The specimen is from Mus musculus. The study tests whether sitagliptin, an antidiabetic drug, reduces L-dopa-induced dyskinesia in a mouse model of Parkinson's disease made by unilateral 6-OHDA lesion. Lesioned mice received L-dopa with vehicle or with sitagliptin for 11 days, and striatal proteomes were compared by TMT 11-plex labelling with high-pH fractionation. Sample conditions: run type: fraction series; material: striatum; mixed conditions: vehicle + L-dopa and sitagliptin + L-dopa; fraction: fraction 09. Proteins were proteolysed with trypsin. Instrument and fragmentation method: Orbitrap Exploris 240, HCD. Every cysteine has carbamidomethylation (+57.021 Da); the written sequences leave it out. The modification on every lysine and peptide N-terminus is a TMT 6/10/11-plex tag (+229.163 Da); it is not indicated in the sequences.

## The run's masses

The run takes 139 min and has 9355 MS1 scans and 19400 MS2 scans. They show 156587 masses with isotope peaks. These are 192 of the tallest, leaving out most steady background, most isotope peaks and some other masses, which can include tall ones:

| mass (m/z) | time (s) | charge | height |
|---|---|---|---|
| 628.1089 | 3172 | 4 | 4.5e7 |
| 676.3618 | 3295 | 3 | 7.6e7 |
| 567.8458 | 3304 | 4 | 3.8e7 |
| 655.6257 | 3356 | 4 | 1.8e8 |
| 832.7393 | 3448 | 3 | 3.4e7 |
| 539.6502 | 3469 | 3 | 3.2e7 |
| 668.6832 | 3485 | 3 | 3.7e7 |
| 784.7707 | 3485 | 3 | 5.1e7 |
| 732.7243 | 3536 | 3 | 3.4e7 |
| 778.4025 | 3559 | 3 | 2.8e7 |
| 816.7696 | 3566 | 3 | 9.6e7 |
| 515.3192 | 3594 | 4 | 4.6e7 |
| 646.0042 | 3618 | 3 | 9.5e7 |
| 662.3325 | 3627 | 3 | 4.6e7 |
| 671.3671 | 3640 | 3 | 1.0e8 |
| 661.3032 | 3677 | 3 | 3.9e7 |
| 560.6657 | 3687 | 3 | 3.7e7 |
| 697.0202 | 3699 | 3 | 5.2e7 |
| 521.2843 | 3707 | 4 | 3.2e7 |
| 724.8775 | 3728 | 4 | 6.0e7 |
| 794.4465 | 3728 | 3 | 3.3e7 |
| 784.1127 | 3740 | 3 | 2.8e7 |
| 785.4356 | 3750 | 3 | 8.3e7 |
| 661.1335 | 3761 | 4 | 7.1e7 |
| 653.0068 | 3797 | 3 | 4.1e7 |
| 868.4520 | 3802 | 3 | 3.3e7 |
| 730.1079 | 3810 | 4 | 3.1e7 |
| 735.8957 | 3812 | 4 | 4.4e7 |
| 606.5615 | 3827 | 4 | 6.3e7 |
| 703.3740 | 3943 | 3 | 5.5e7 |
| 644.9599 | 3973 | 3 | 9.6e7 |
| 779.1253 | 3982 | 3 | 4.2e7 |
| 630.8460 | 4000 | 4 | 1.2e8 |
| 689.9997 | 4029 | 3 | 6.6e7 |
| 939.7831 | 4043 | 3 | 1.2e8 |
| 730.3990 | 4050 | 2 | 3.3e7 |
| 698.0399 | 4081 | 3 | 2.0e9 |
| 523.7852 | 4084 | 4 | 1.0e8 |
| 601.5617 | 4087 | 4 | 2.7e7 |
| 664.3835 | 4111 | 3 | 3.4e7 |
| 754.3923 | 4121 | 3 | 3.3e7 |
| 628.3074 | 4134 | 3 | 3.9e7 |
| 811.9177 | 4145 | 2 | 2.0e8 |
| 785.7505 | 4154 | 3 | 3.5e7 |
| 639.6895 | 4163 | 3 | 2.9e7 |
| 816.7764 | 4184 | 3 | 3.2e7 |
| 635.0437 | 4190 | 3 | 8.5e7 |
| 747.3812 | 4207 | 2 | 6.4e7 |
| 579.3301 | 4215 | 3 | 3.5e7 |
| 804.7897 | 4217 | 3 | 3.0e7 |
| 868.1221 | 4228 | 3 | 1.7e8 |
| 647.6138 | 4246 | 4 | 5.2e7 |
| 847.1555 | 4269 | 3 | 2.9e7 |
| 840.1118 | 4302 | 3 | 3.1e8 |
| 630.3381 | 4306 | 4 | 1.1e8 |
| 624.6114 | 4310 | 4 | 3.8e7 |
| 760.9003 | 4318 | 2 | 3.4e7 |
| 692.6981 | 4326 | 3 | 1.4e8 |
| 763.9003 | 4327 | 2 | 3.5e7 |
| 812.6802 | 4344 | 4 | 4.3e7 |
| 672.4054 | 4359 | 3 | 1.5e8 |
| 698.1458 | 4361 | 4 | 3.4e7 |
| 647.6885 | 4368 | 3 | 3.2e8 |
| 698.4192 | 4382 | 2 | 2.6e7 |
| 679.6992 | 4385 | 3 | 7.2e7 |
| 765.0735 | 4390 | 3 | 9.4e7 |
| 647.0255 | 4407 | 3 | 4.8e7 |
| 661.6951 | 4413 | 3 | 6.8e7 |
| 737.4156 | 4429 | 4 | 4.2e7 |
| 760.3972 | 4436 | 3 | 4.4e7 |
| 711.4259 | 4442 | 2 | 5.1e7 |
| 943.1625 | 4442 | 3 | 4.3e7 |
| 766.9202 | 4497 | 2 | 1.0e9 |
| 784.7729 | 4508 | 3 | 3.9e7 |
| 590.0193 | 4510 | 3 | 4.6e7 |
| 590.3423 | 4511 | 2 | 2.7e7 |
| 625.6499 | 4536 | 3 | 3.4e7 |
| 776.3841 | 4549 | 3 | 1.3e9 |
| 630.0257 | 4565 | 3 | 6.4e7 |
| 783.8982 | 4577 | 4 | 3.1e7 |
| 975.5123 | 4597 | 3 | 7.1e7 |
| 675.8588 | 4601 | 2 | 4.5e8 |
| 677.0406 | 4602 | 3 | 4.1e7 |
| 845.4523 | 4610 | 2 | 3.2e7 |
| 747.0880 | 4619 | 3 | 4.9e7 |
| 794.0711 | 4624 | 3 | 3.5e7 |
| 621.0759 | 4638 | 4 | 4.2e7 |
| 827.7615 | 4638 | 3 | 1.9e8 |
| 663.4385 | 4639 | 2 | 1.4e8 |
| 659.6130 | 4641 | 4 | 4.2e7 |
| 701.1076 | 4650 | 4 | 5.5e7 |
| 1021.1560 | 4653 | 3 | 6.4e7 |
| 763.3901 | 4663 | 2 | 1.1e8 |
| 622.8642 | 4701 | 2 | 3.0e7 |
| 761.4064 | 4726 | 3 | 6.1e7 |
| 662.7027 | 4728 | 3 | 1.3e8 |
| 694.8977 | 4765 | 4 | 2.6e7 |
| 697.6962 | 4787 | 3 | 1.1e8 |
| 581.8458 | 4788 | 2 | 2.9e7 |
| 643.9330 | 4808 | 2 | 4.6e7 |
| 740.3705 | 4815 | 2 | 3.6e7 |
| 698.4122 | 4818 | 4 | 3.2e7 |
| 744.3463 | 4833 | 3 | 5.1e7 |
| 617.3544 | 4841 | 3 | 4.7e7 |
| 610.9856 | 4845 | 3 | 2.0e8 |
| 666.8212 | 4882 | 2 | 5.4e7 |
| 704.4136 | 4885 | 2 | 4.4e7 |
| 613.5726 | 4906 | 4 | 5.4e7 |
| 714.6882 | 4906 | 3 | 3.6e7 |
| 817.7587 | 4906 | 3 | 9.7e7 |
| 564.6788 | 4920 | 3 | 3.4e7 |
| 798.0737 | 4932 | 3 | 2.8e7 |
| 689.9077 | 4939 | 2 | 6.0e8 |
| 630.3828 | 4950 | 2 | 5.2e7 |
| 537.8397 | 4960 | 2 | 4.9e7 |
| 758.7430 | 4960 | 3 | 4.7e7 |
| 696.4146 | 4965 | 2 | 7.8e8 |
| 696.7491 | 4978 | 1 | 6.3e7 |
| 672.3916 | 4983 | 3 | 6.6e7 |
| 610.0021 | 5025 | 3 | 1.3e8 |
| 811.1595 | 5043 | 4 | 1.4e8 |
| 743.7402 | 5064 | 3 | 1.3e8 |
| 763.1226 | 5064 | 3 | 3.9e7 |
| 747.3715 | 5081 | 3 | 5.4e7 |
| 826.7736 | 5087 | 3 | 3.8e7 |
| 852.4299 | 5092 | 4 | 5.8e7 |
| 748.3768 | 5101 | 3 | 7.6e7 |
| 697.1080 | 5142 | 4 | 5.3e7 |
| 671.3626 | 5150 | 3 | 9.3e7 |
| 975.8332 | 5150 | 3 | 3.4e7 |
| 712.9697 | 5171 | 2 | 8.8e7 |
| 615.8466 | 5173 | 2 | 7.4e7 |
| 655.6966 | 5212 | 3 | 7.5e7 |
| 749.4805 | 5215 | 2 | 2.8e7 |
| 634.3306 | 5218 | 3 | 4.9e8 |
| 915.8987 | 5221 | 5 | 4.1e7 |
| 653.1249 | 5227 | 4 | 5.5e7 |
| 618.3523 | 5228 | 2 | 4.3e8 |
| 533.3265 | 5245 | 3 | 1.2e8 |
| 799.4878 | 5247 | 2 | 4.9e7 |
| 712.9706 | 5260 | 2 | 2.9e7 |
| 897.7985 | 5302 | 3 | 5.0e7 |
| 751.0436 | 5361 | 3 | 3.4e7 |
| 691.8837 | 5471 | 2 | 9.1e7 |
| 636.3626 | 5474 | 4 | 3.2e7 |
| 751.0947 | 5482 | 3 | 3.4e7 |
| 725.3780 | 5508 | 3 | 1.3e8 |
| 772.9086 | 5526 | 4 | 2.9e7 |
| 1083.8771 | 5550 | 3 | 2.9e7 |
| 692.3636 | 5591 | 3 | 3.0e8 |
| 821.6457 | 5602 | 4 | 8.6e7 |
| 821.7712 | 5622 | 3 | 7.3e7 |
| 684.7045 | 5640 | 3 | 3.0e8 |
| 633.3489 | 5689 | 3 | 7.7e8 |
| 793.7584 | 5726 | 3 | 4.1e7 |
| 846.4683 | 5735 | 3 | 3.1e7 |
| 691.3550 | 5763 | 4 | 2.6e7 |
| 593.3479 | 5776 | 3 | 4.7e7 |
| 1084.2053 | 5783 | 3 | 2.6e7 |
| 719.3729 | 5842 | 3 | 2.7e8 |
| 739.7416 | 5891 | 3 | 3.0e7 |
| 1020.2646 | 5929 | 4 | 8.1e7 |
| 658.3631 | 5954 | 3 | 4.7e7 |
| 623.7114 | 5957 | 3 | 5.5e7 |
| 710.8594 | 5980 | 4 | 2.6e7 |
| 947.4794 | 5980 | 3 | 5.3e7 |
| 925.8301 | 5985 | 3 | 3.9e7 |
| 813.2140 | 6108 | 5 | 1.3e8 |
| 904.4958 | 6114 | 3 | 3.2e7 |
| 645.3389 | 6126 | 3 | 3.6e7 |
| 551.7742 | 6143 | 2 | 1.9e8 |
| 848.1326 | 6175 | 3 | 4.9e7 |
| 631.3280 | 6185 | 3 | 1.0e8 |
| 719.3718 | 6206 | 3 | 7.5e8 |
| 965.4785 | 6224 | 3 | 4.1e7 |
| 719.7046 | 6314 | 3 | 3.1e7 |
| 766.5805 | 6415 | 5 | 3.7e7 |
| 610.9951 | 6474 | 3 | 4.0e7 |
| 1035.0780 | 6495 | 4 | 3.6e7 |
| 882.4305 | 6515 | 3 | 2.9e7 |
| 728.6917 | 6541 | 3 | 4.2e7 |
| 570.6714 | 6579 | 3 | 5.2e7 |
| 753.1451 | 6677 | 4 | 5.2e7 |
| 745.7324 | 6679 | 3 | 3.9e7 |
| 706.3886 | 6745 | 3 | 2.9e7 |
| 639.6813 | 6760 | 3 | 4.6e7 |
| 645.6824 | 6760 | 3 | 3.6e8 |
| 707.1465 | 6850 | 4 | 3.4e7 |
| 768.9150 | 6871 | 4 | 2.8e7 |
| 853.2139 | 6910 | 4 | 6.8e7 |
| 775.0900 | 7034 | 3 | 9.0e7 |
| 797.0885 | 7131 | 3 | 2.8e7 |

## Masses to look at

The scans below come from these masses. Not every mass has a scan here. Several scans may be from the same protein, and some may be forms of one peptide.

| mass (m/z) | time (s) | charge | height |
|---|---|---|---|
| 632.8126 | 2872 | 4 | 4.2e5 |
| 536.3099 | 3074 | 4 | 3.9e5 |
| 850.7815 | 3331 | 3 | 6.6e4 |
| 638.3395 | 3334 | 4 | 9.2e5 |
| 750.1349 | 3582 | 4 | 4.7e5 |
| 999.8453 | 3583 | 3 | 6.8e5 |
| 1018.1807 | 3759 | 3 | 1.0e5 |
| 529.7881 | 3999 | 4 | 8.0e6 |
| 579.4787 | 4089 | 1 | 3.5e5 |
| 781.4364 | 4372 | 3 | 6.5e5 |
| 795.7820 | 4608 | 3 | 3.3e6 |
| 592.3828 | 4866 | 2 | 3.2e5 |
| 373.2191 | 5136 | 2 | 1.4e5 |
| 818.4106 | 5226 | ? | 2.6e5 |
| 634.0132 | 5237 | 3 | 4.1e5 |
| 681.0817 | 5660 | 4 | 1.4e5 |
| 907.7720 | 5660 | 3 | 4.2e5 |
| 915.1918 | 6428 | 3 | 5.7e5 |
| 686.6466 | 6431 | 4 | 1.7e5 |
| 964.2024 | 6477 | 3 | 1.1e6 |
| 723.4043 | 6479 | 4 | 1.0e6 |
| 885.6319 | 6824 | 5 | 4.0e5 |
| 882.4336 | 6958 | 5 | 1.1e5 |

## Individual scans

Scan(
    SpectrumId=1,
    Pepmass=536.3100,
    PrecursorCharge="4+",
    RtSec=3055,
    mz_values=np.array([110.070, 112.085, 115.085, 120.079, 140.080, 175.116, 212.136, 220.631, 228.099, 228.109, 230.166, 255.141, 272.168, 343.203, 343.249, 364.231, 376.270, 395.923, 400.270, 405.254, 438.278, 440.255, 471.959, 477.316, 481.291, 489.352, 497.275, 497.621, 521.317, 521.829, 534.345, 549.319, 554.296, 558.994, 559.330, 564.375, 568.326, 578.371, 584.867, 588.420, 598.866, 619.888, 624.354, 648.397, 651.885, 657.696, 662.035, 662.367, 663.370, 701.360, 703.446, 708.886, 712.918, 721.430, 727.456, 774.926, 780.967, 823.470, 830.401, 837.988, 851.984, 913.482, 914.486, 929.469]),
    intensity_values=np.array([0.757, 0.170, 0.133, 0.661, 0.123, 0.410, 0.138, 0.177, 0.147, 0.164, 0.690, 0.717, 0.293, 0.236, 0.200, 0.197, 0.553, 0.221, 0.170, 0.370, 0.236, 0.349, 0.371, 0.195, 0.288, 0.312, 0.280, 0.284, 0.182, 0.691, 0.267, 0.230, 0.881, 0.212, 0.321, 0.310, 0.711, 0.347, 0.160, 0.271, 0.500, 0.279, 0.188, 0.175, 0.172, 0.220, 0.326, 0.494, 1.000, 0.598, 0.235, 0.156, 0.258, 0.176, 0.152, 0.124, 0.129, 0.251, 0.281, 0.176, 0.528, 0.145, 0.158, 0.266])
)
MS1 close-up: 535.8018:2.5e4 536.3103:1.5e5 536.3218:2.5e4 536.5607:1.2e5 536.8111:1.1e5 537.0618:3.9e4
Ion assignments: 112.085 [imm. R-NH3], 120.079 [imm. F], 175.116 [y1], 220.631 [y4(2+)], 230.166 [intact tag], 255.141 [y2-NH3], 272.168 [y2], 343.203 [y3], 343.249 [b1], 364.231 [b4(2+)], 405.254 [b6(3+)], 438.278 [b7(3+)], 440.255 [y4], 481.291 [b8(3+)], 497.275 [y5], 534.345 [b5-NH3(2+)], 549.319 [b10(3+)], 554.296 [y6], 568.326 [b11(3+)], 598.866 [b6-NH3(2+)], 624.354 [b13(3+)], 648.397 [b7-NH3(2+)], 701.360 [y7], 712.918 [b8-NH3(2+)], 721.430 [b8(2+)], 727.456 [b4], 823.470 [b10(2+)], 830.401 [y8], 851.984 [b11(2+)], 929.469 [y9]
Best candidate: LIRDKEVEFGGPAPR (0.99)

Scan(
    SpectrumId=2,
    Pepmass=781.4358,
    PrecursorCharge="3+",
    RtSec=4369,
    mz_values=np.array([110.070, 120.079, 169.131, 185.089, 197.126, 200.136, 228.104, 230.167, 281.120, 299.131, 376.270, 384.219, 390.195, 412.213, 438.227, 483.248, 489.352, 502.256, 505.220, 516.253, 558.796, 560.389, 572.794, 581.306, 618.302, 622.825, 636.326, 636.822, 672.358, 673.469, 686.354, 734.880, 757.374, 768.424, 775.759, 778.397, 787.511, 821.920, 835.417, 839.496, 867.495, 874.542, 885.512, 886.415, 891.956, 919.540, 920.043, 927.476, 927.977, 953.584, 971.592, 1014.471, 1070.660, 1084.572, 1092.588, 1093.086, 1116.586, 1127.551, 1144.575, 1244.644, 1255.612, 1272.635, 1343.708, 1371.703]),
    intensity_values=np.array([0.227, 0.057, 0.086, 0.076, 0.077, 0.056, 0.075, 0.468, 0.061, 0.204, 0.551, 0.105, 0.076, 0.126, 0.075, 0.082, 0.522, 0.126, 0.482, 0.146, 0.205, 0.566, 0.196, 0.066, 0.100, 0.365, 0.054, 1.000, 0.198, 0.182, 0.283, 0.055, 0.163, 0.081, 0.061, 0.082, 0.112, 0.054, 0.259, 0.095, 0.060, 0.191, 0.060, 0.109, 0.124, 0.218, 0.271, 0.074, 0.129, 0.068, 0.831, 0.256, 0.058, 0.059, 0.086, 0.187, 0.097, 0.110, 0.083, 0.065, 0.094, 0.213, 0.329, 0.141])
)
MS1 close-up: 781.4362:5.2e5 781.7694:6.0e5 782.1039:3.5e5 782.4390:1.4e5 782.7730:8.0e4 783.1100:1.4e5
Ion assignments: 169.131 [int(VP-CO)], 185.089 [int(PS)], 197.126 [int(VP)], 230.167 [intact tag], 281.120 [int(PSN-H2O)], 299.131 [int(PSN)], 376.270 [y1], 390.195 [b1], 412.213 [int(QVPS)], 483.248 [int(PSNLA)], 489.352 [y2], 505.220 [b2], 516.253 [b6(2+)], 560.389 [y3], 572.794 [b7(2+)], 618.302 [b3], 636.822 [b8(2+)], 673.469 [y4], 686.354 [b9(2+)], 734.880 [b10(2+)], 757.374 [b4-NH3], 775.759 [prec-NH3(3+)], 778.397 [b11(2+)], 787.511 [y5], 835.417 [b12(2+)], 874.542 [y6], 886.415 [b5-NH3], 891.956 [b13(2+)], 919.540 [y14(2+)], 920.043 [y14(2+)+i], 927.476 [b14(2+)], 927.977 [b14(2+)+i], 953.584 [y7-H2O], 971.592 [y7], 1014.471 [b6-NH3], 1070.660 [y8], 1116.586 [a7], 1127.551 [b7-NH3], 1144.575 [b7], 1244.644 [a8], 1255.612 [b8-NH3], 1272.635 [b8], 1343.708 [a9], 1371.703 [b9]
Best candidate: CDLREQIQVPSNLALK (0.99)

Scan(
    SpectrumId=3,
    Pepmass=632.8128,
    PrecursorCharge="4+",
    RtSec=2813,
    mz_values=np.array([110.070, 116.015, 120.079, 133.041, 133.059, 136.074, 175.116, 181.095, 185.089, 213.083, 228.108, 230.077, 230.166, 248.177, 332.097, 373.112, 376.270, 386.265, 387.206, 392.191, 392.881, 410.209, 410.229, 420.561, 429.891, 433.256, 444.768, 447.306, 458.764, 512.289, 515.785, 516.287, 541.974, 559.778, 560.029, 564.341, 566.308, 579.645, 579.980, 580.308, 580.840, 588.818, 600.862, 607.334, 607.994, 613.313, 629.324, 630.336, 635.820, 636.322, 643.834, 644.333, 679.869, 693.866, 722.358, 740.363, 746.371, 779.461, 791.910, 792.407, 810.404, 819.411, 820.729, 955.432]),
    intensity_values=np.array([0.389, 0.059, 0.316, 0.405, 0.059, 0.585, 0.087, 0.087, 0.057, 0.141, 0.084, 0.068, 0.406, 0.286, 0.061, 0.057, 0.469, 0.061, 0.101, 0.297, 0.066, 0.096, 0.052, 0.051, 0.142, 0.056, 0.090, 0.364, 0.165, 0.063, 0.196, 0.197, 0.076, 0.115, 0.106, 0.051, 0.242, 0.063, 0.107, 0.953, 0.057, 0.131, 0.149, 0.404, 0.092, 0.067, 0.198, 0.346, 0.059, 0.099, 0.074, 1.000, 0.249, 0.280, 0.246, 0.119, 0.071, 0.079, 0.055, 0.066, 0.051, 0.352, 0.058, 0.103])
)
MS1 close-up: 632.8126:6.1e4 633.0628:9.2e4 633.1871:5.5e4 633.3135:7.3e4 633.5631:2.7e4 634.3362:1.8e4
Ion assignments: 110.070 [imm. H], 120.079 [imm. F], 133.041 [imm. C(cam)], 136.074 [imm. Y], 185.089 [int(PD-CO)], 213.083 [int(PD)], 230.166 [intact tag], 373.112 [int(CPD)], 376.270 [y1], 386.265 [b1], 387.206 [b7(3+)], 410.209 [y5(2+)], 429.891 [b8(3+)], 447.306 [y2], 458.764 [b5(2+)], 515.785 [b6(2+)], 516.287 [b6(2+)+i], 580.308 [b7(2+)], 607.334 [y3], 635.820 [b8-NH3(2+)], 644.333 [b8(2+)], 693.866 [b9(2+)], 722.358 [y4], 779.461 [b4], 819.411 [y5]
Best candidate: RFVFHNEQVYCPDCAK (0.99)

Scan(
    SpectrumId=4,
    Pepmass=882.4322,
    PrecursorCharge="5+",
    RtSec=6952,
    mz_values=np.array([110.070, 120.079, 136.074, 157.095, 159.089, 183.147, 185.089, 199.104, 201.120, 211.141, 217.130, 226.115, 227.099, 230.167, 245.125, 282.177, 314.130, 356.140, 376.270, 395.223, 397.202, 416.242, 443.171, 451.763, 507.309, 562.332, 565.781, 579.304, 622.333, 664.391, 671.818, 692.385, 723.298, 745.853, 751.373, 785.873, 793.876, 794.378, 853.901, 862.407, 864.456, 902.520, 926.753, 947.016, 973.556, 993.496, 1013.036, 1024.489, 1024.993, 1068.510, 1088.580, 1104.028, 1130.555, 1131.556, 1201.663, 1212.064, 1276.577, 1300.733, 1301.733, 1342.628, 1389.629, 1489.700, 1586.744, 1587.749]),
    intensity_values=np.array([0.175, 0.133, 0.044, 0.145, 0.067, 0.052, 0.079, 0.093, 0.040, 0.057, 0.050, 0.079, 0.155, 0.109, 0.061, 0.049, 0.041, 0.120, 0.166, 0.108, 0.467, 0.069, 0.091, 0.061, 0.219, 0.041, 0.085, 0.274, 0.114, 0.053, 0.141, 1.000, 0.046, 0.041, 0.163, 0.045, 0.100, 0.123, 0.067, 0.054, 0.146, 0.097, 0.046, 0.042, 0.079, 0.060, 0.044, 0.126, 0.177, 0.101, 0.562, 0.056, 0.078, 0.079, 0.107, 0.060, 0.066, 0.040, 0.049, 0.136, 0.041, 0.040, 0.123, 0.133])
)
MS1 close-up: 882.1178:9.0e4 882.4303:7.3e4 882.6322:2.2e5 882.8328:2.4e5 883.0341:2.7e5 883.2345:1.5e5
Ion assignments: 110.070 [imm. H], 120.079 [imm. F], 136.074 [imm. Y], 157.095 [int(PS-CO)], 159.089 [imm. W], 183.147 [int(IP-CO)], 185.089 [int(PS)], 199.104 [int(PE-CO)], 211.141 [int(IP)], 217.130 [int(FP-CO)], 226.115 [int(PQ)], 227.099 [int(PE)], 230.167 [intact tag], 245.125 [int(FP)], 282.177 [int(PLA)], 314.130 [int(SPE)], 356.140 [int(PEE)], 376.270 [y1], 397.202 [int(PLAD)], 416.242 [b1], 443.171 [int(SPEE)], 507.309 [y2], 565.781 [y7(2+)], 579.304 [b2], 622.333 [y3], 664.391 [a3], 671.818 [y9(2+)], 692.385 [b3], 723.298 [int(PFPDHE)], 751.373 [y4], 793.876 [y11(2+)], 794.378 [y11(2+)+i], 862.407 [y12(2+)], 864.456 [y5], 902.520 [b5], 973.556 [b6], 993.496 [y6], 1024.489 [y15(2+)], 1024.993 [y15(2+)+i], 1088.580 [b7], 1130.555 [y7], 1131.556 [y7+i], 1201.663 [b8], 1300.733 [b9], 1301.733 [b9+i], 1342.628 [y9], 1489.700 [y10], 1586.744 [y11], 1587.749 [y11+i]
Best candidate: WYIPLADLVFPSPEESEASPQVHPFPDHELEDMK (0.99)

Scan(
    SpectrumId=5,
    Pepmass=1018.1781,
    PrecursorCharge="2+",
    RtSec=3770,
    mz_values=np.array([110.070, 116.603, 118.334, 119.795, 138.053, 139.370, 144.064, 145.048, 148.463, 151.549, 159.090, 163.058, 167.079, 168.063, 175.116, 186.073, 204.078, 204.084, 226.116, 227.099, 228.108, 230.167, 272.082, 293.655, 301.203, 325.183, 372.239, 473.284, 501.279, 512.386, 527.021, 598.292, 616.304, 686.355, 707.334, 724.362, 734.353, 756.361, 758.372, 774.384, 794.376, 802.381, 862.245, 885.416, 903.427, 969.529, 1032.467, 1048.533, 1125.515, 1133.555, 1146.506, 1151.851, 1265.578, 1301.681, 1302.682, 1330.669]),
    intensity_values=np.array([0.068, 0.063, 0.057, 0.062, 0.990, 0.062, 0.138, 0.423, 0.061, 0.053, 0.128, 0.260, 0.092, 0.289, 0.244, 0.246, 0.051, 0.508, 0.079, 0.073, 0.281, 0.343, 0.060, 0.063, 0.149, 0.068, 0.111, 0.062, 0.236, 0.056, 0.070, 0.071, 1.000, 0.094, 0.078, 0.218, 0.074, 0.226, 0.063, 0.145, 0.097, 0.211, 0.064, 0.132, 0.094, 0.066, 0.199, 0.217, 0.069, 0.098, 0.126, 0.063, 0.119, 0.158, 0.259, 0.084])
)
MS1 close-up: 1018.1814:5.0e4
Ion assignments: -
Best candidate: no reliable match

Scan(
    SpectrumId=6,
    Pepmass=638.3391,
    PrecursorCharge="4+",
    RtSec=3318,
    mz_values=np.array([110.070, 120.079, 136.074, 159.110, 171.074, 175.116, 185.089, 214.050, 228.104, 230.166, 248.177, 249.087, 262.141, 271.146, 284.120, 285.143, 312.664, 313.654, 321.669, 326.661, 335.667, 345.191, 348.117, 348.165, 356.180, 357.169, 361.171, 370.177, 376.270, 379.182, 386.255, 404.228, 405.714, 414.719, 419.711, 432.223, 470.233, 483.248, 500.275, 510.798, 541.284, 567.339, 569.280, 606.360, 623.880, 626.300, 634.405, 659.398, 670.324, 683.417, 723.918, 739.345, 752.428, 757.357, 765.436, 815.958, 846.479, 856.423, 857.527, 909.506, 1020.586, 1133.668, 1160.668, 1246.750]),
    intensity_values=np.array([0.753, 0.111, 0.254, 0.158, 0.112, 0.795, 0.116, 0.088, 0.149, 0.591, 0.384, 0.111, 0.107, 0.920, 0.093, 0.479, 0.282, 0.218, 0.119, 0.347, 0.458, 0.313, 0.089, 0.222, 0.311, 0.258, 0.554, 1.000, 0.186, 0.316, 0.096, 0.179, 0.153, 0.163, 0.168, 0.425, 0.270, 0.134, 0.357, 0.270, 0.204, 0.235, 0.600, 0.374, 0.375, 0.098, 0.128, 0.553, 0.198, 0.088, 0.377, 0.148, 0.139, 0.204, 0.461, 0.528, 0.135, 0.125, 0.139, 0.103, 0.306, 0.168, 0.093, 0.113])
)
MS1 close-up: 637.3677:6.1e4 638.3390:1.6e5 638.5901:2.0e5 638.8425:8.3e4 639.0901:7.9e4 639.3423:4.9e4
Ion assignments: 110.070 [imm. H], 136.074 [imm. Y], 175.116 [y1], 230.166 [intact tag], 249.087 [int(TM[+15.9949])], 285.143 [b3(2+)], 326.661 [b4-H2O(2+)], 335.667 [b4(2+)], 345.191 [b1], 348.117 [int(M[+15.9949]EA)], 370.177 [b5-H2O(2+)], 379.182 [b5(2+)], 404.228 [a2], 419.711 [b6-H2O(2+)], 432.223 [b2], 470.233 [b7-H2O(2+)], 483.248 [y4-NH3], 500.275 [y4], 510.798 [y6(2+)], 541.284 [a3], 567.339 [y7(2+)], 569.280 [b3], 623.880 [y8(2+)], 634.405 [int(LYK)], 659.398 [y9(2+)], 670.324 [b4], 683.417 [int(KPID)], 723.918 [y10(2+)], 739.345 [b5-H2O], 757.357 [b5], 856.423 [b6], 857.527 [y5], 1020.586 [y6], 1133.668 [y7], 1246.750 [y8]
Best candidate: DSHTSVTM[+15.9949]EALLYKPIDR (0.99)

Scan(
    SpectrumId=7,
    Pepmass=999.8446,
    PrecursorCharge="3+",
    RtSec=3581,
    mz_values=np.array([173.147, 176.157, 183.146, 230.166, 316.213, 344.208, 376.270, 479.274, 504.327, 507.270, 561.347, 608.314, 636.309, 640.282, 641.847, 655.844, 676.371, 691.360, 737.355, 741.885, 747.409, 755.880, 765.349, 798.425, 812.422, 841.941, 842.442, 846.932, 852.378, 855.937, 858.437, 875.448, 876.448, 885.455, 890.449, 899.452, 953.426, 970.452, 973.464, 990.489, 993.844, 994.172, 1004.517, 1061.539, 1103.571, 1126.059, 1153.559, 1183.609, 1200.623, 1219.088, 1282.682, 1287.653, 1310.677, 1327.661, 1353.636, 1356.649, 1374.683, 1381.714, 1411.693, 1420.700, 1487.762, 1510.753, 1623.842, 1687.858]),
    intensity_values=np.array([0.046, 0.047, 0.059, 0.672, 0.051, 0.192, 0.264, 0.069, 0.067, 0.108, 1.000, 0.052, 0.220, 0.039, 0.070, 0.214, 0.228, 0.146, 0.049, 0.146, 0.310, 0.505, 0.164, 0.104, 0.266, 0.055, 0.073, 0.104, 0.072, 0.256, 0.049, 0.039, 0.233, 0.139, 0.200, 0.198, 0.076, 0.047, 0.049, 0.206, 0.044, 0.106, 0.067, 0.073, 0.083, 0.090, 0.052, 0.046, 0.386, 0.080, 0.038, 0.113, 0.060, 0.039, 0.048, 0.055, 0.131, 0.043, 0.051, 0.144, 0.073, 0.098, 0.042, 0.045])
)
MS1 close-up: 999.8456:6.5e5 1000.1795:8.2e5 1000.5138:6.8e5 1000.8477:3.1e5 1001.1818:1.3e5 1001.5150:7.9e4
Ion assignments: 230.166 [intact tag], 316.213 [a1], 344.208 [b1], 376.270 [y1], 479.274 [a2], 504.327 [y2], 507.270 [b2], 561.347 [y3], 608.314 [a3], 636.309 [b3], 640.282 [int(PLNEAD)], 655.844 [b7(2+)], 676.371 [y4], 691.360 [b8(2+)], 737.355 [a4], 747.409 [y5], 755.880 [b9(2+)], 765.349 [b4], 812.422 [b10(2+)], 846.932 [b11-H2O(2+)], 852.378 [b5], 855.937 [b11(2+)], 858.437 [y6-H2O], 876.448 [y6], 890.449 [b12-H2O(2+)], 899.452 [b12(2+)], 953.426 [b6], 973.464 [y7-NH3], 990.489 [y7], 993.844 [prec-H2O(3+)], 994.172 [prec-NH3(3+)], 1004.517 [b14(2+)], 1061.539 [b15(2+)], 1103.571 [y8], 1126.059 [b16(2+)], 1200.623 [y9], 1219.088 [b18(2+)], 1282.682 [a7], 1287.653 [y10], 1310.677 [b7], 1327.661 [y20(2+)], 1374.683 [y11], 1381.714 [b8], 1487.762 [y12], 1510.753 [b9], 1623.842 [b10]
Best candidate: NYEESTKAELSSPLNEADGQK (0.99)

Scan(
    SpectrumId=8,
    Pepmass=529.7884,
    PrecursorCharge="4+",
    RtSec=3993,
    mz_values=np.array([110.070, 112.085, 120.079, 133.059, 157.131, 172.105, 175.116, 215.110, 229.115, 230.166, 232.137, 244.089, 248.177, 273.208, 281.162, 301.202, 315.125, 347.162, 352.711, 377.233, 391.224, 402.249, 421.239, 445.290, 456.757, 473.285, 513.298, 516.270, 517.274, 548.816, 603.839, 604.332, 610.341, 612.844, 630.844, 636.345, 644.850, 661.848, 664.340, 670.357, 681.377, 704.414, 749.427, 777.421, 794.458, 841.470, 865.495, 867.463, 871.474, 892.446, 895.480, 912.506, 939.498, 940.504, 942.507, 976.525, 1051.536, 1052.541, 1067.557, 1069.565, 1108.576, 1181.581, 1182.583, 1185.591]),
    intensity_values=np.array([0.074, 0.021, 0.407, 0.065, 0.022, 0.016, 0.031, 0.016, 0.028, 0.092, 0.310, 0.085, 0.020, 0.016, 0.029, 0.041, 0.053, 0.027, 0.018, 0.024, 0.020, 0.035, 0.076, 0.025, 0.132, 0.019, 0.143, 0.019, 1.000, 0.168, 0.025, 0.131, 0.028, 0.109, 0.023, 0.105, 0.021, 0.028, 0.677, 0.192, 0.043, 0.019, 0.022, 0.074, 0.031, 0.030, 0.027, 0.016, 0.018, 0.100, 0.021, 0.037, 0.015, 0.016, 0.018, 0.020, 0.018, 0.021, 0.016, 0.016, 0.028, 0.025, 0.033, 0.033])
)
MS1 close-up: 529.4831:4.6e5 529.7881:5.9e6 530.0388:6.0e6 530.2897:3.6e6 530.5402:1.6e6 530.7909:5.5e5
Ion assignments: 110.070 [imm. H], 112.085 [imm. R-NH3], 120.079 [imm. F], 175.116 [y1], 215.110 [y2-NH3], 229.115 [int(ID)], 230.166 [intact tag], 232.137 [y2], 244.089 [int(DQ)], 273.208 [a1], 281.162 [y5(3+)], 301.202 [b1], 315.125 [int(DQA)], 347.162 [y3], 352.711 [y4(2+)], 402.249 [b2], 421.239 [y5(2+)], 445.290 [int(KN[+0.9840]-CO)], 456.757 [y6(2+)], 473.285 [int(KN[+0.9840])], 513.298 [y7(2+)], 517.274 [b3], 548.816 [y8(2+)], 604.332 [y9-NH3(2+)], 610.341 [int(HKN[+0.9840])], 612.844 [y9(2+)], 636.345 [a4], 661.848 [y10-NH3(2+)], 664.340 [b4], 670.357 [y10(2+)], 681.377 [int(AHKN[+0.9840])], 704.414 [y4], 749.427 [a5], 777.421 [b5], 841.470 [y5], 892.446 [b6], 895.480 [y6-NH3], 912.506 [y6]
Best candidate: ATDFIDQALAHKN[+0.9840]GR (0.99)

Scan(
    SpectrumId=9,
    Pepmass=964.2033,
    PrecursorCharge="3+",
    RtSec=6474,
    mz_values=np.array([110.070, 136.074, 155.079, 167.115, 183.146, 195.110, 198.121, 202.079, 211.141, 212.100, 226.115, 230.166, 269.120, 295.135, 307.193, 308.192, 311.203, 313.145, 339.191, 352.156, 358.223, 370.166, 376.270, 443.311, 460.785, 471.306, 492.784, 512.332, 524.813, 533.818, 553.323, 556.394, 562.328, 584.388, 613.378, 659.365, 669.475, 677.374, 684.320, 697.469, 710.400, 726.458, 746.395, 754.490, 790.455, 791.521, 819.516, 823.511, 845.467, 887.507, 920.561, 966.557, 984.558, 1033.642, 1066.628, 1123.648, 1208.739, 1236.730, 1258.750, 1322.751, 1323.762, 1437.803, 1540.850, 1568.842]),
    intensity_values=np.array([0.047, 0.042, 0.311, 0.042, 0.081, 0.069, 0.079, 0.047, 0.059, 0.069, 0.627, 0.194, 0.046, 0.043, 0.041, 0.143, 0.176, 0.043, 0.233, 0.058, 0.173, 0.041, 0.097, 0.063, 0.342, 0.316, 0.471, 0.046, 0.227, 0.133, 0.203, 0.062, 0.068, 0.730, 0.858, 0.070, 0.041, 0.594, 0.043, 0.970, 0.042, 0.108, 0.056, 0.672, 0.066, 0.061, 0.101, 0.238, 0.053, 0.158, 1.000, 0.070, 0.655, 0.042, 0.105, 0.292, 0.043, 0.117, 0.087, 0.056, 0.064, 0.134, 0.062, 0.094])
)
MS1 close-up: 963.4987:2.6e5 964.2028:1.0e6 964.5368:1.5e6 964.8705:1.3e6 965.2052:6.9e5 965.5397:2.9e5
Ion assignments: 155.079 [int(GP)], 167.115 [int(PP-CO)], 183.146 [int(LP-CO)], 195.110 [int(PP)], 202.079 [int(SGG)], 211.141 [int(LP)], 212.100 [int(PN)], 226.115 [int(PGA)], 230.166 [intact tag], 269.120 [int(GPN)], 295.135 [int(PNT-H2O)], 307.193 [y4-CH4SO(2+)], 308.192 [int(LPP)], 313.145 [int(PNT)], 339.191 [y4(2+)], 358.223 [b1], 370.166 [int(GPNT)], 443.311 [a2], 460.785 [y7-CH4SO(2+)], 471.306 [b2], 492.784 [y7(2+)], 512.332 [int(PGK)], 556.394 [a3], 584.388 [b3], 613.378 [y4-CH4SO], 659.365 [y4-H2O], 669.475 [a4], 677.374 [y4], 697.469 [b4], 726.458 [y5-CH4SO], 754.490 [b5], 790.455 [y5], 819.516 [int(PPLPGK)], 823.511 [y6-CH4SO], 887.507 [y6], 920.561 [y7-CH4SO], 984.558 [y7], 1033.642 [y8-CH4SO], 1066.628 [b8], 1123.648 [b9], 1208.739 [a10], 1236.730 [b10], 1258.750 [y11-CH4SO], 1322.751 [y11], 1323.762 [b11], 1437.803 [b13], 1540.850 [a14], 1568.842 [b14]
Best candidate: QILLGPNTGLSGGMPGALPPLPGKM[+15.9949] (0.99)

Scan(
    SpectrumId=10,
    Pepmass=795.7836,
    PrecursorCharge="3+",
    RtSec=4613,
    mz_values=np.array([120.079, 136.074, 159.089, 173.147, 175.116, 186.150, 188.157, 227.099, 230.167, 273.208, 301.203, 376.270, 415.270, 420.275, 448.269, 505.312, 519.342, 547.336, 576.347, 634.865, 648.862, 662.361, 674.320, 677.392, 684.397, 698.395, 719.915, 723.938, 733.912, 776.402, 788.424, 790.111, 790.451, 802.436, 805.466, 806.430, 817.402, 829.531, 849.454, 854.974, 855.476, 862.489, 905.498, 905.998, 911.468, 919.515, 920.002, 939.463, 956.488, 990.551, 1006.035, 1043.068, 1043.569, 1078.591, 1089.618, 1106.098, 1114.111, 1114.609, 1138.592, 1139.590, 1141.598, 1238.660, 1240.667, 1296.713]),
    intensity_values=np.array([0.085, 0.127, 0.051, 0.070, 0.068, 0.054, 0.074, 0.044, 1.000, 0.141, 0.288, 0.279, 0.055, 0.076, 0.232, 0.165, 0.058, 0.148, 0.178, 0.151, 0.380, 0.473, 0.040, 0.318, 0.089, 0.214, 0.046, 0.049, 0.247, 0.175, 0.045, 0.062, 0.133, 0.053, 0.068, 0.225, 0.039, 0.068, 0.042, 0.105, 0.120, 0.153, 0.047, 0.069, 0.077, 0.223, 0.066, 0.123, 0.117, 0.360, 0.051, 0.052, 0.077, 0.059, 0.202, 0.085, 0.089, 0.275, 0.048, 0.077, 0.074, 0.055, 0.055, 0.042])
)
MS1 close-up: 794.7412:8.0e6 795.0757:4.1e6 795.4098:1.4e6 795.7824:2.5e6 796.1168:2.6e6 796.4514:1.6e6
Ion assignments: 120.079 [imm. F], 136.074 [imm. Y], 230.167 [intact tag], 273.208 [a1], 301.203 [b1], 376.270 [y1], 420.275 [a2], 448.269 [b2], 505.312 [y2], 519.342 [a3], 547.336 [b3], 576.347 [y3], 648.862 [b7(2+)], 662.361 [b4], 677.392 [y4], 698.395 [b8(2+)], 723.938 [y9(2+)], 733.912 [b9(2+)], 776.402 [b5], 788.424 [y5-H2O], 790.111 [prec-NH3(3+)], 790.451 [b10(2+)], 805.466 [y10(2+)], 806.430 [y5], 854.974 [b11(2+)], 855.476 [b11(2+)+i], 862.489 [y11(2+)], 905.498 [b12(2+)], 905.998 [b12(2+)+i], 911.468 [a6], 919.515 [y6], 920.002 [y12(2+)], 939.463 [b6], 990.551 [y7], 1043.068 [y14(2+)], 1043.569 [y14(2+)+i], 1089.618 [y8], 1296.713 [b7]
Best candidate: AFVDNYKVALETAEK (0.99)

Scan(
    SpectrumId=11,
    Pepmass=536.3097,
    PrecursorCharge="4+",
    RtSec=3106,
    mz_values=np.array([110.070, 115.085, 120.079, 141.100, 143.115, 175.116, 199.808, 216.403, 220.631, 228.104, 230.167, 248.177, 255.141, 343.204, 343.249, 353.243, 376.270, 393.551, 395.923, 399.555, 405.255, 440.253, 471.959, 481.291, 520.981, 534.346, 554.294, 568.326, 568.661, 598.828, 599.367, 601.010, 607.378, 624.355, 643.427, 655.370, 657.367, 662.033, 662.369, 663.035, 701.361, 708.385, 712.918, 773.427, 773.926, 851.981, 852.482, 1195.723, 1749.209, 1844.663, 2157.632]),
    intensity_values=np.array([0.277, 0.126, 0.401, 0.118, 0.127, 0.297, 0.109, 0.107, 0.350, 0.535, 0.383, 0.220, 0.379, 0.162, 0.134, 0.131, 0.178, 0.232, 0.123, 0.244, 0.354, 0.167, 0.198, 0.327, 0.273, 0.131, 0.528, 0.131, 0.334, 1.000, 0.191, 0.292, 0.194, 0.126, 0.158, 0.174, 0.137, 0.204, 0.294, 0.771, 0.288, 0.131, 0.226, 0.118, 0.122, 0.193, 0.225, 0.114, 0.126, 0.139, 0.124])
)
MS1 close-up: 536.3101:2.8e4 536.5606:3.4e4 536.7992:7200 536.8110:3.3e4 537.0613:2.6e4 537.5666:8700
The same precursor as scan 1. The peaks in common include that scan's b11(3+), b13(3+), y1, y3, y4, y4(2+), y6 and y7.
Ion assignments: 120.079 [imm. F], 175.116 [y1], 220.631 [y4(2+)], 230.167 [intact tag], 255.141 [y2-NH3], 343.204 [y3], 343.249 [b1], 405.255 [b6(3+)], 440.253 [y4], 481.291 [b8(3+)], 534.346 [b5-NH3(2+)], 554.294 [y6], 568.326 [b11(3+)], 607.378 [b6(2+)], 624.355 [b13(3+)], 701.361 [y7], 708.385 [y11(2+)], 712.918 [b8-NH3(2+)], 851.981 [b11(2+)], 852.482 [b11(2+)+i]
Best candidate: LIRDKEVEFGGPAPR (0.99)

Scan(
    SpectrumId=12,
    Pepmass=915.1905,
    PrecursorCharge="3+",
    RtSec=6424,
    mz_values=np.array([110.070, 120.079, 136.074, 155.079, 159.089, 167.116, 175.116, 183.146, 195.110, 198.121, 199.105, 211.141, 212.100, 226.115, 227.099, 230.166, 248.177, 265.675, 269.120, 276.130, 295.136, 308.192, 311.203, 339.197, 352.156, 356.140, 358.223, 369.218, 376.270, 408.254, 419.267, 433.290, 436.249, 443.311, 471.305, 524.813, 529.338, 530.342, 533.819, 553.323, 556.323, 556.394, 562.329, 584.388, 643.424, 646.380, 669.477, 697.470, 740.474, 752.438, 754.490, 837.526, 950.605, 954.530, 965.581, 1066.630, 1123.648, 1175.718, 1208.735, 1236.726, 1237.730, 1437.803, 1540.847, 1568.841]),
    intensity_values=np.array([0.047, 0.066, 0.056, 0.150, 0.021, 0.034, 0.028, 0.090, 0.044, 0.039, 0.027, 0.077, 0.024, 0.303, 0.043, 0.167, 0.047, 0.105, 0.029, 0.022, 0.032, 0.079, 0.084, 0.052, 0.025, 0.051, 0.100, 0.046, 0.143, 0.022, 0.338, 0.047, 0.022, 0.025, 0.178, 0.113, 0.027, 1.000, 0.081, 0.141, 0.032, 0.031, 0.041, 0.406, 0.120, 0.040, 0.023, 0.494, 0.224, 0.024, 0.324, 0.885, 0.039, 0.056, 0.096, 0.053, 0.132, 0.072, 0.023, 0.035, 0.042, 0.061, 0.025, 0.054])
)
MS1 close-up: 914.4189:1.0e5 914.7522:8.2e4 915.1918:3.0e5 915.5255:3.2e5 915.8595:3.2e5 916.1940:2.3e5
Against scan 9, the neutral mass is about 147.04 Da lighter. Recurring here: that scan's b3, b4, b5, b8, b9, b10, b13 and b14. Shifted by that mass, divided by the ion's charge: that scan's y4 to 530.342 (y3 here), y4(2+) to 265.675 (y3(2+) here), y5 to 643.424 (y4 here), y6 to 740.474 (y5 here), y7 to 837.526 (y6 here).
Ion assignments: 155.079 [int(GP)], 167.116 [int(PP-CO)], 183.146 [int(LP-CO)], 195.110 [int(PP)], 211.141 [int(LP)], 212.100 [int(PN)], 226.115 [int(PGA)], 230.166 [intact tag], 265.675 [y3(2+)], 269.120 [int(GPN)], 308.192 [int(LPP)], 339.197 [int(PGAL)], 358.223 [b1], 376.270 [y1], 419.267 [y6(2+)], 433.290 [y2], 436.249 [int(PGALP)], 443.311 [a2], 471.305 [b2], 530.342 [y3], 556.394 [a3], 584.388 [b3], 643.424 [y4], 669.477 [a4], 697.470 [b4], 740.474 [y5], 754.490 [b5], 837.526 [y6], 950.605 [y7], 965.581 [b7], 1066.630 [b8], 1123.648 [b9], 1175.718 [y10], 1208.735 [a10], 1236.726 [b10], 1237.730 [b10+i], 1437.803 [b13], 1540.847 [a14], 1568.841 [b14]
Best candidate: QILLGPNTGLSGGMPGALPPLPGK (0.99)

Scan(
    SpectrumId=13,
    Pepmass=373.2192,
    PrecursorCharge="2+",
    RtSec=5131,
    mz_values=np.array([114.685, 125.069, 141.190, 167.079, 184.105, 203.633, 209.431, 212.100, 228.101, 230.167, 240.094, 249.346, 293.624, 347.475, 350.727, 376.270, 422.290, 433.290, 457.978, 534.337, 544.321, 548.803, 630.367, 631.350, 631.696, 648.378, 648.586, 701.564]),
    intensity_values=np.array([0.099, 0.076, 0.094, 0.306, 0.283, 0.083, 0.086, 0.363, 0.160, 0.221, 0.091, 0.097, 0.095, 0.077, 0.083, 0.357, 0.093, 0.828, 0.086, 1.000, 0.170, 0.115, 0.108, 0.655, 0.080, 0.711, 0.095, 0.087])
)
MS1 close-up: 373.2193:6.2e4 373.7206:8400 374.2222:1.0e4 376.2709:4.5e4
Ion assignments: -
Best candidate: no peptide assigned

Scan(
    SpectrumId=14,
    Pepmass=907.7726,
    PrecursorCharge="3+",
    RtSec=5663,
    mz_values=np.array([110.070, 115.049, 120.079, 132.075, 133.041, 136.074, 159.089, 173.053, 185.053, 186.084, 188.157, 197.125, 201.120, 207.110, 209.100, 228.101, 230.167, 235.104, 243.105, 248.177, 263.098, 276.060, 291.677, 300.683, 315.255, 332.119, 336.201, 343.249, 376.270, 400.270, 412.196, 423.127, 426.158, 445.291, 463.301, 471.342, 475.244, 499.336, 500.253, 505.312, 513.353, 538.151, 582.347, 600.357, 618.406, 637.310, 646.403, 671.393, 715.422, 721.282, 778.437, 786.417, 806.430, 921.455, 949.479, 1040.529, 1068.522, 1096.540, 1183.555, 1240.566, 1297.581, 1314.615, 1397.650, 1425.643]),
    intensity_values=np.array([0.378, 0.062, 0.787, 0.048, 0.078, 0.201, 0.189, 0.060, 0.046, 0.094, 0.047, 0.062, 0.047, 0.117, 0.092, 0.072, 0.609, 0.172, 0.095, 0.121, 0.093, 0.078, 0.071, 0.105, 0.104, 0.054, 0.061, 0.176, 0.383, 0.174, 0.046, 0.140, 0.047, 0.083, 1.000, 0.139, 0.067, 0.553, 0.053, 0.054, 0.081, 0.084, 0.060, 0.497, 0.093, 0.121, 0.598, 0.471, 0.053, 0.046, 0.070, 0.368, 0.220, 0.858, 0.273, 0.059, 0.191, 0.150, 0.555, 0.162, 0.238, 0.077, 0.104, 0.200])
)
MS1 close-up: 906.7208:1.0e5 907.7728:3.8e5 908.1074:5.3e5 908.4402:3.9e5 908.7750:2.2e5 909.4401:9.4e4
Ion assignments: 110.070 [imm. H], 115.049 [int(GG)], 120.079 [imm. F], 133.041 [imm. C(cam)], 136.074 [imm. Y], 173.053 [int(DG)], 186.084 [int(GQ)], 201.120 [int(LS)], 207.110 [int(SF-CO)], 209.100 [int(AH)], 230.167 [intact tag], 235.104 [int(SF)], 243.105 [int(GGQ)], 263.098 [int(DF)], 276.060 [int(CD)], 291.677 [y3-H2O(2+)], 300.683 [y3(2+)], 315.255 [a1], 336.201 [y4(2+)], 343.249 [b1], 376.270 [y1], 400.270 [b2], 423.127 [int(FCD)], 426.158 [int(FYD)], 445.291 [y2-H2O], 463.301 [y2], 471.342 [a3], 475.244 [y6(2+)], 499.336 [b3], 538.151 [int(CDFD)], 582.347 [y3-H2O], 600.357 [y3], 618.406 [a4], 646.403 [b4], 671.393 [y4], 778.437 [a5], 786.417 [y5], 806.430 [b5], 921.455 [b6], 949.479 [y6], 1040.529 [a7], 1068.522 [b7], 1096.540 [y7], 1183.555 [b8], 1240.566 [b9], 1297.581 [b10], 1397.650 [a11], 1425.643 [b11]
Best candidate: IGVFCDFDGGQLSFYDAHSK (0.99)

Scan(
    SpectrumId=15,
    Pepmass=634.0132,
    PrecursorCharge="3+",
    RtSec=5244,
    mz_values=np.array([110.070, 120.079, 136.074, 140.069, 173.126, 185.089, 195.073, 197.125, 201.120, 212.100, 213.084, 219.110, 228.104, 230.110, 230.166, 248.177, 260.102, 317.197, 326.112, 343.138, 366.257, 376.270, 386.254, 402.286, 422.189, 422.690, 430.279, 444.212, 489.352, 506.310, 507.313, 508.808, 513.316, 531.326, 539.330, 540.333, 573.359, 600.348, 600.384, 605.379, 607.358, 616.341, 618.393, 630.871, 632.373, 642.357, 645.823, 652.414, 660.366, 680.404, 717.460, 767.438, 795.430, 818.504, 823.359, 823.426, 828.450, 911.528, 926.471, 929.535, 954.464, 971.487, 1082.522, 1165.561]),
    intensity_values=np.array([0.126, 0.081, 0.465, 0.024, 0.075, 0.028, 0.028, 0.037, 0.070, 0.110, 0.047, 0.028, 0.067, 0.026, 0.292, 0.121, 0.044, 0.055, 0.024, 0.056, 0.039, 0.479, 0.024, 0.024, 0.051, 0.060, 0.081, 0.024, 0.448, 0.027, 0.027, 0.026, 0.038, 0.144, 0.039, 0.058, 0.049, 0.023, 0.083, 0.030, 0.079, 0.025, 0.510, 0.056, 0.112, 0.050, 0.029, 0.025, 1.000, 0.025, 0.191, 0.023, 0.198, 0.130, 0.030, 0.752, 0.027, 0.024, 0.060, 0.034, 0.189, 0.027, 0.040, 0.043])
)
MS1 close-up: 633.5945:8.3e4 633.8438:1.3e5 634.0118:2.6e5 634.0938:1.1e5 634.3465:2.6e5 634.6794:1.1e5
Ion assignments: 136.074 [imm. Y], 173.126 [int(TV-CO)], 201.120 [int(TV)], 212.100 [int(QT-H2O)], 230.110 [int(QT)], 230.166 [intact tag], 260.102 [int(MQ)], 317.197 [b1], 376.270 [y1], 402.286 [a2], 430.279 [b2], 489.352 [y2], 513.316 [b3-H2O], 531.326 [b3], 600.384 [y3-H2O], 618.393 [y3], 632.373 [a4], 642.357 [b4-H2O], 660.366 [b4], 717.460 [y4], 795.430 [a5], 818.504 [y5], 823.426 [b5], 926.471 [a6], 929.535 [y6-NH3], 954.464 [b6], 1082.522 [b7], 1165.561 [b8-H2O]
Best candidate: SLTEYMQTVELK (0.99)

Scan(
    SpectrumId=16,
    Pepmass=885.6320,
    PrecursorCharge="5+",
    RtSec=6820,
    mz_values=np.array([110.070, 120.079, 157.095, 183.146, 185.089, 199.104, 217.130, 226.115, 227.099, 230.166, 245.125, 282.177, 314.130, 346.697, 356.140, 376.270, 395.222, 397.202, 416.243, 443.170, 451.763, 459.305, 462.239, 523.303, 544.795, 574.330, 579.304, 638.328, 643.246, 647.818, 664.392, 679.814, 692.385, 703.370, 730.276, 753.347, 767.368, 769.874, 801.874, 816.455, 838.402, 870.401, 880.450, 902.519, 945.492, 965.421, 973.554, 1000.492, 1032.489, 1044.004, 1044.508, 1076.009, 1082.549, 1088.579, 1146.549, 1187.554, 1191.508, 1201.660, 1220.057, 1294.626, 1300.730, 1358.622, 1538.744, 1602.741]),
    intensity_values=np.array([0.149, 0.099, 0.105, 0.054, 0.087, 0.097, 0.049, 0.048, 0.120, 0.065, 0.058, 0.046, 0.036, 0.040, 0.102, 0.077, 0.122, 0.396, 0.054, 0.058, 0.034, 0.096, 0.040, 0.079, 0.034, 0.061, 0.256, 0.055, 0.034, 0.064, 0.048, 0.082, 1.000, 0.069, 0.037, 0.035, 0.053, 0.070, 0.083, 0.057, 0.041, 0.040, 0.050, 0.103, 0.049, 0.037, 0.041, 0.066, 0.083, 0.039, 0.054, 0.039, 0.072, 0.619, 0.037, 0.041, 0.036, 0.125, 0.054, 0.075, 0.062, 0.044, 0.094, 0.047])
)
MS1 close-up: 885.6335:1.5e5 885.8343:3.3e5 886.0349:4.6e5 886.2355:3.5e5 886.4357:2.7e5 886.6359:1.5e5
Compared with scan 4, the neutral mass is about 16.00 Da heavier. Shared peaks include scan 4's b2, b3, b5, b6, b7, b8, b9 and y1. Moved by the same mass: that scan's y2 to 523.303, y3 to 638.328, y4 to 767.368, y5 to 880.450, y7 to 1146.549.
Ion assignments: 110.070 [imm. H], 120.079 [imm. F], 157.095 [int(PS-CO)], 185.089 [int(PS)], 199.104 [int(PE-CO)], 217.130 [int(FP-CO)], 226.115 [int(PQ)], 227.099 [int(PE)], 230.166 [intact tag], 245.125 [int(FP)], 282.177 [int(PLA)], 314.130 [int(SPE)], 356.140 [int(PEE)], 376.270 [y1], 397.202 [int(PLAD)], 416.243 [b1], 443.170 [int(SPEE)], 459.305 [y2-CH4SO], 462.239 [int(PQVH)], 523.303 [y2], 574.330 [y3-CH4SO], 579.304 [b2], 638.328 [y3], 643.246 [int(PEESEA)], 647.818 [y9-CH4SO(2+)], 664.392 [a3], 679.814 [y9(2+)], 692.385 [b3], 703.370 [y4-CH4SO], 753.347 [y10(2+)], 767.368 [y4], 769.874 [y11-CH4SO(2+)], 801.874 [y11(2+)], 816.455 [y5-CH4SO], 838.402 [y12-CH4SO(2+)], 870.401 [y12(2+)], 880.450 [y5], 902.519 [b5], 945.492 [y6-CH4SO], 973.554 [b6], 1000.492 [y15-CH4SO(2+)], 1032.489 [y15(2+)], 1044.004 [y16-CH4SO(2+)], 1044.508 [y16-CH4SO(2+)+i], 1076.009 [y16(2+)], 1082.549 [y7-CH4SO], 1088.579 [b7], 1146.549 [y7], 1201.660 [b8], 1294.626 [y9-CH4SO], 1300.730 [b9], 1358.622 [y9], 1538.744 [y11-CH4SO], 1602.741 [y11]
Best candidate: WYIPLADLVFPSPEESEASPQVHPFPDHELEDM[+15.9949]K (0.99)

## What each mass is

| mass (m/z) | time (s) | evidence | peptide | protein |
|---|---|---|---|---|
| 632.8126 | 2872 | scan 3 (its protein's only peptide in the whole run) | RFVFHNEQVYCPDCAK | Fhl1 (rests on one peptide) |
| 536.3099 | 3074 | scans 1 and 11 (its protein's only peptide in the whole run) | LIRDKEVEFGGPAPR | Ylpm1 (rests on one peptide) |
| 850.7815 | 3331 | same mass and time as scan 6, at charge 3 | DSHTSVTM[+15.9949]EALLYKPIDR | Abr |
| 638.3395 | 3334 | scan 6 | DSHTSVTM[+15.9949]EALLYKPIDR | Abr |
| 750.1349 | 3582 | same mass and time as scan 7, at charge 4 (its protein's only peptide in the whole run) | NYEESTKAELSSPLNEADGQK | Bbs2 (rests on one peptide) |
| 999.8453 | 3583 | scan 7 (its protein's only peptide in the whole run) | NYEESTKAELSSPLNEADGQK | Bbs2 (rests on one peptide) |
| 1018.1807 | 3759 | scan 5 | not assigned | - |
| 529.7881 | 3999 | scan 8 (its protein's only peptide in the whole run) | ATDFIDQALAHKN[+0.9840]GR | Dusp3 (rests on one peptide) |
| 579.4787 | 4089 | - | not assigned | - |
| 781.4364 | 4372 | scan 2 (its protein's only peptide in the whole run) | CDLREQIQVPSNLALK | Rab33a (rests on one peptide) |
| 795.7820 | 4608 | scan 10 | AFVDNYKVALETAEK | Abr |
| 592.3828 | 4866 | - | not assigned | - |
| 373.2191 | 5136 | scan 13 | not assigned | - |
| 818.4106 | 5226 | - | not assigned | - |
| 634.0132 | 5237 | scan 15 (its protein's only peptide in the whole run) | SLTEYMQTVELK | Kif5a (rests on one peptide) |
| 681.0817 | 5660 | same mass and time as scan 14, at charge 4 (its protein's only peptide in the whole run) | IGVFCDFDGGQLSFYDAHSK | Fsd1l (rests on one peptide) |
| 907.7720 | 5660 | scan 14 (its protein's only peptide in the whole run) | IGVFCDFDGGQLSFYDAHSK | Fsd1l (rests on one peptide) |
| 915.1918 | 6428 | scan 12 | QILLGPNTGLSGGMPGALPPLPGK | Tomm22 |
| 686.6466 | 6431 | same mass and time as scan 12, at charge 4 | QILLGPNTGLSGGMPGALPPLPGK | Tomm22 |
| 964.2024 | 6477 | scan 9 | QILLGPNTGLSGGMPGALPPLPGKM[+15.9949] | Tomm22 |
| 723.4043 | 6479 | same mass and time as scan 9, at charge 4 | QILLGPNTGLSGGMPGALPPLPGKM[+15.9949] | Tomm22 |
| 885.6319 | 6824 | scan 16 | WYIPLADLVFPSPEESEASPQVHPFPDHELEDM[+15.9949]K | Abr |
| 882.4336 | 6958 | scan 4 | WYIPLADLVFPSPEESEASPQVHPFPDHELEDMK | Abr |

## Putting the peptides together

- Scans 4, 6, 10 and 16: 3 peptides of Active breakpoint cluster region-related protein (Abr, Q5SSL4). These scans cover residues 186-200, 225-242 and 348-381 of its 859 residues.
- Scans 9 and 12: 2 peptides of Mitochondrial import receptor subunit TOM22 homolog (Tomm22, Q9CPQ3). These scans cover residues 118-142 of its 142 residues.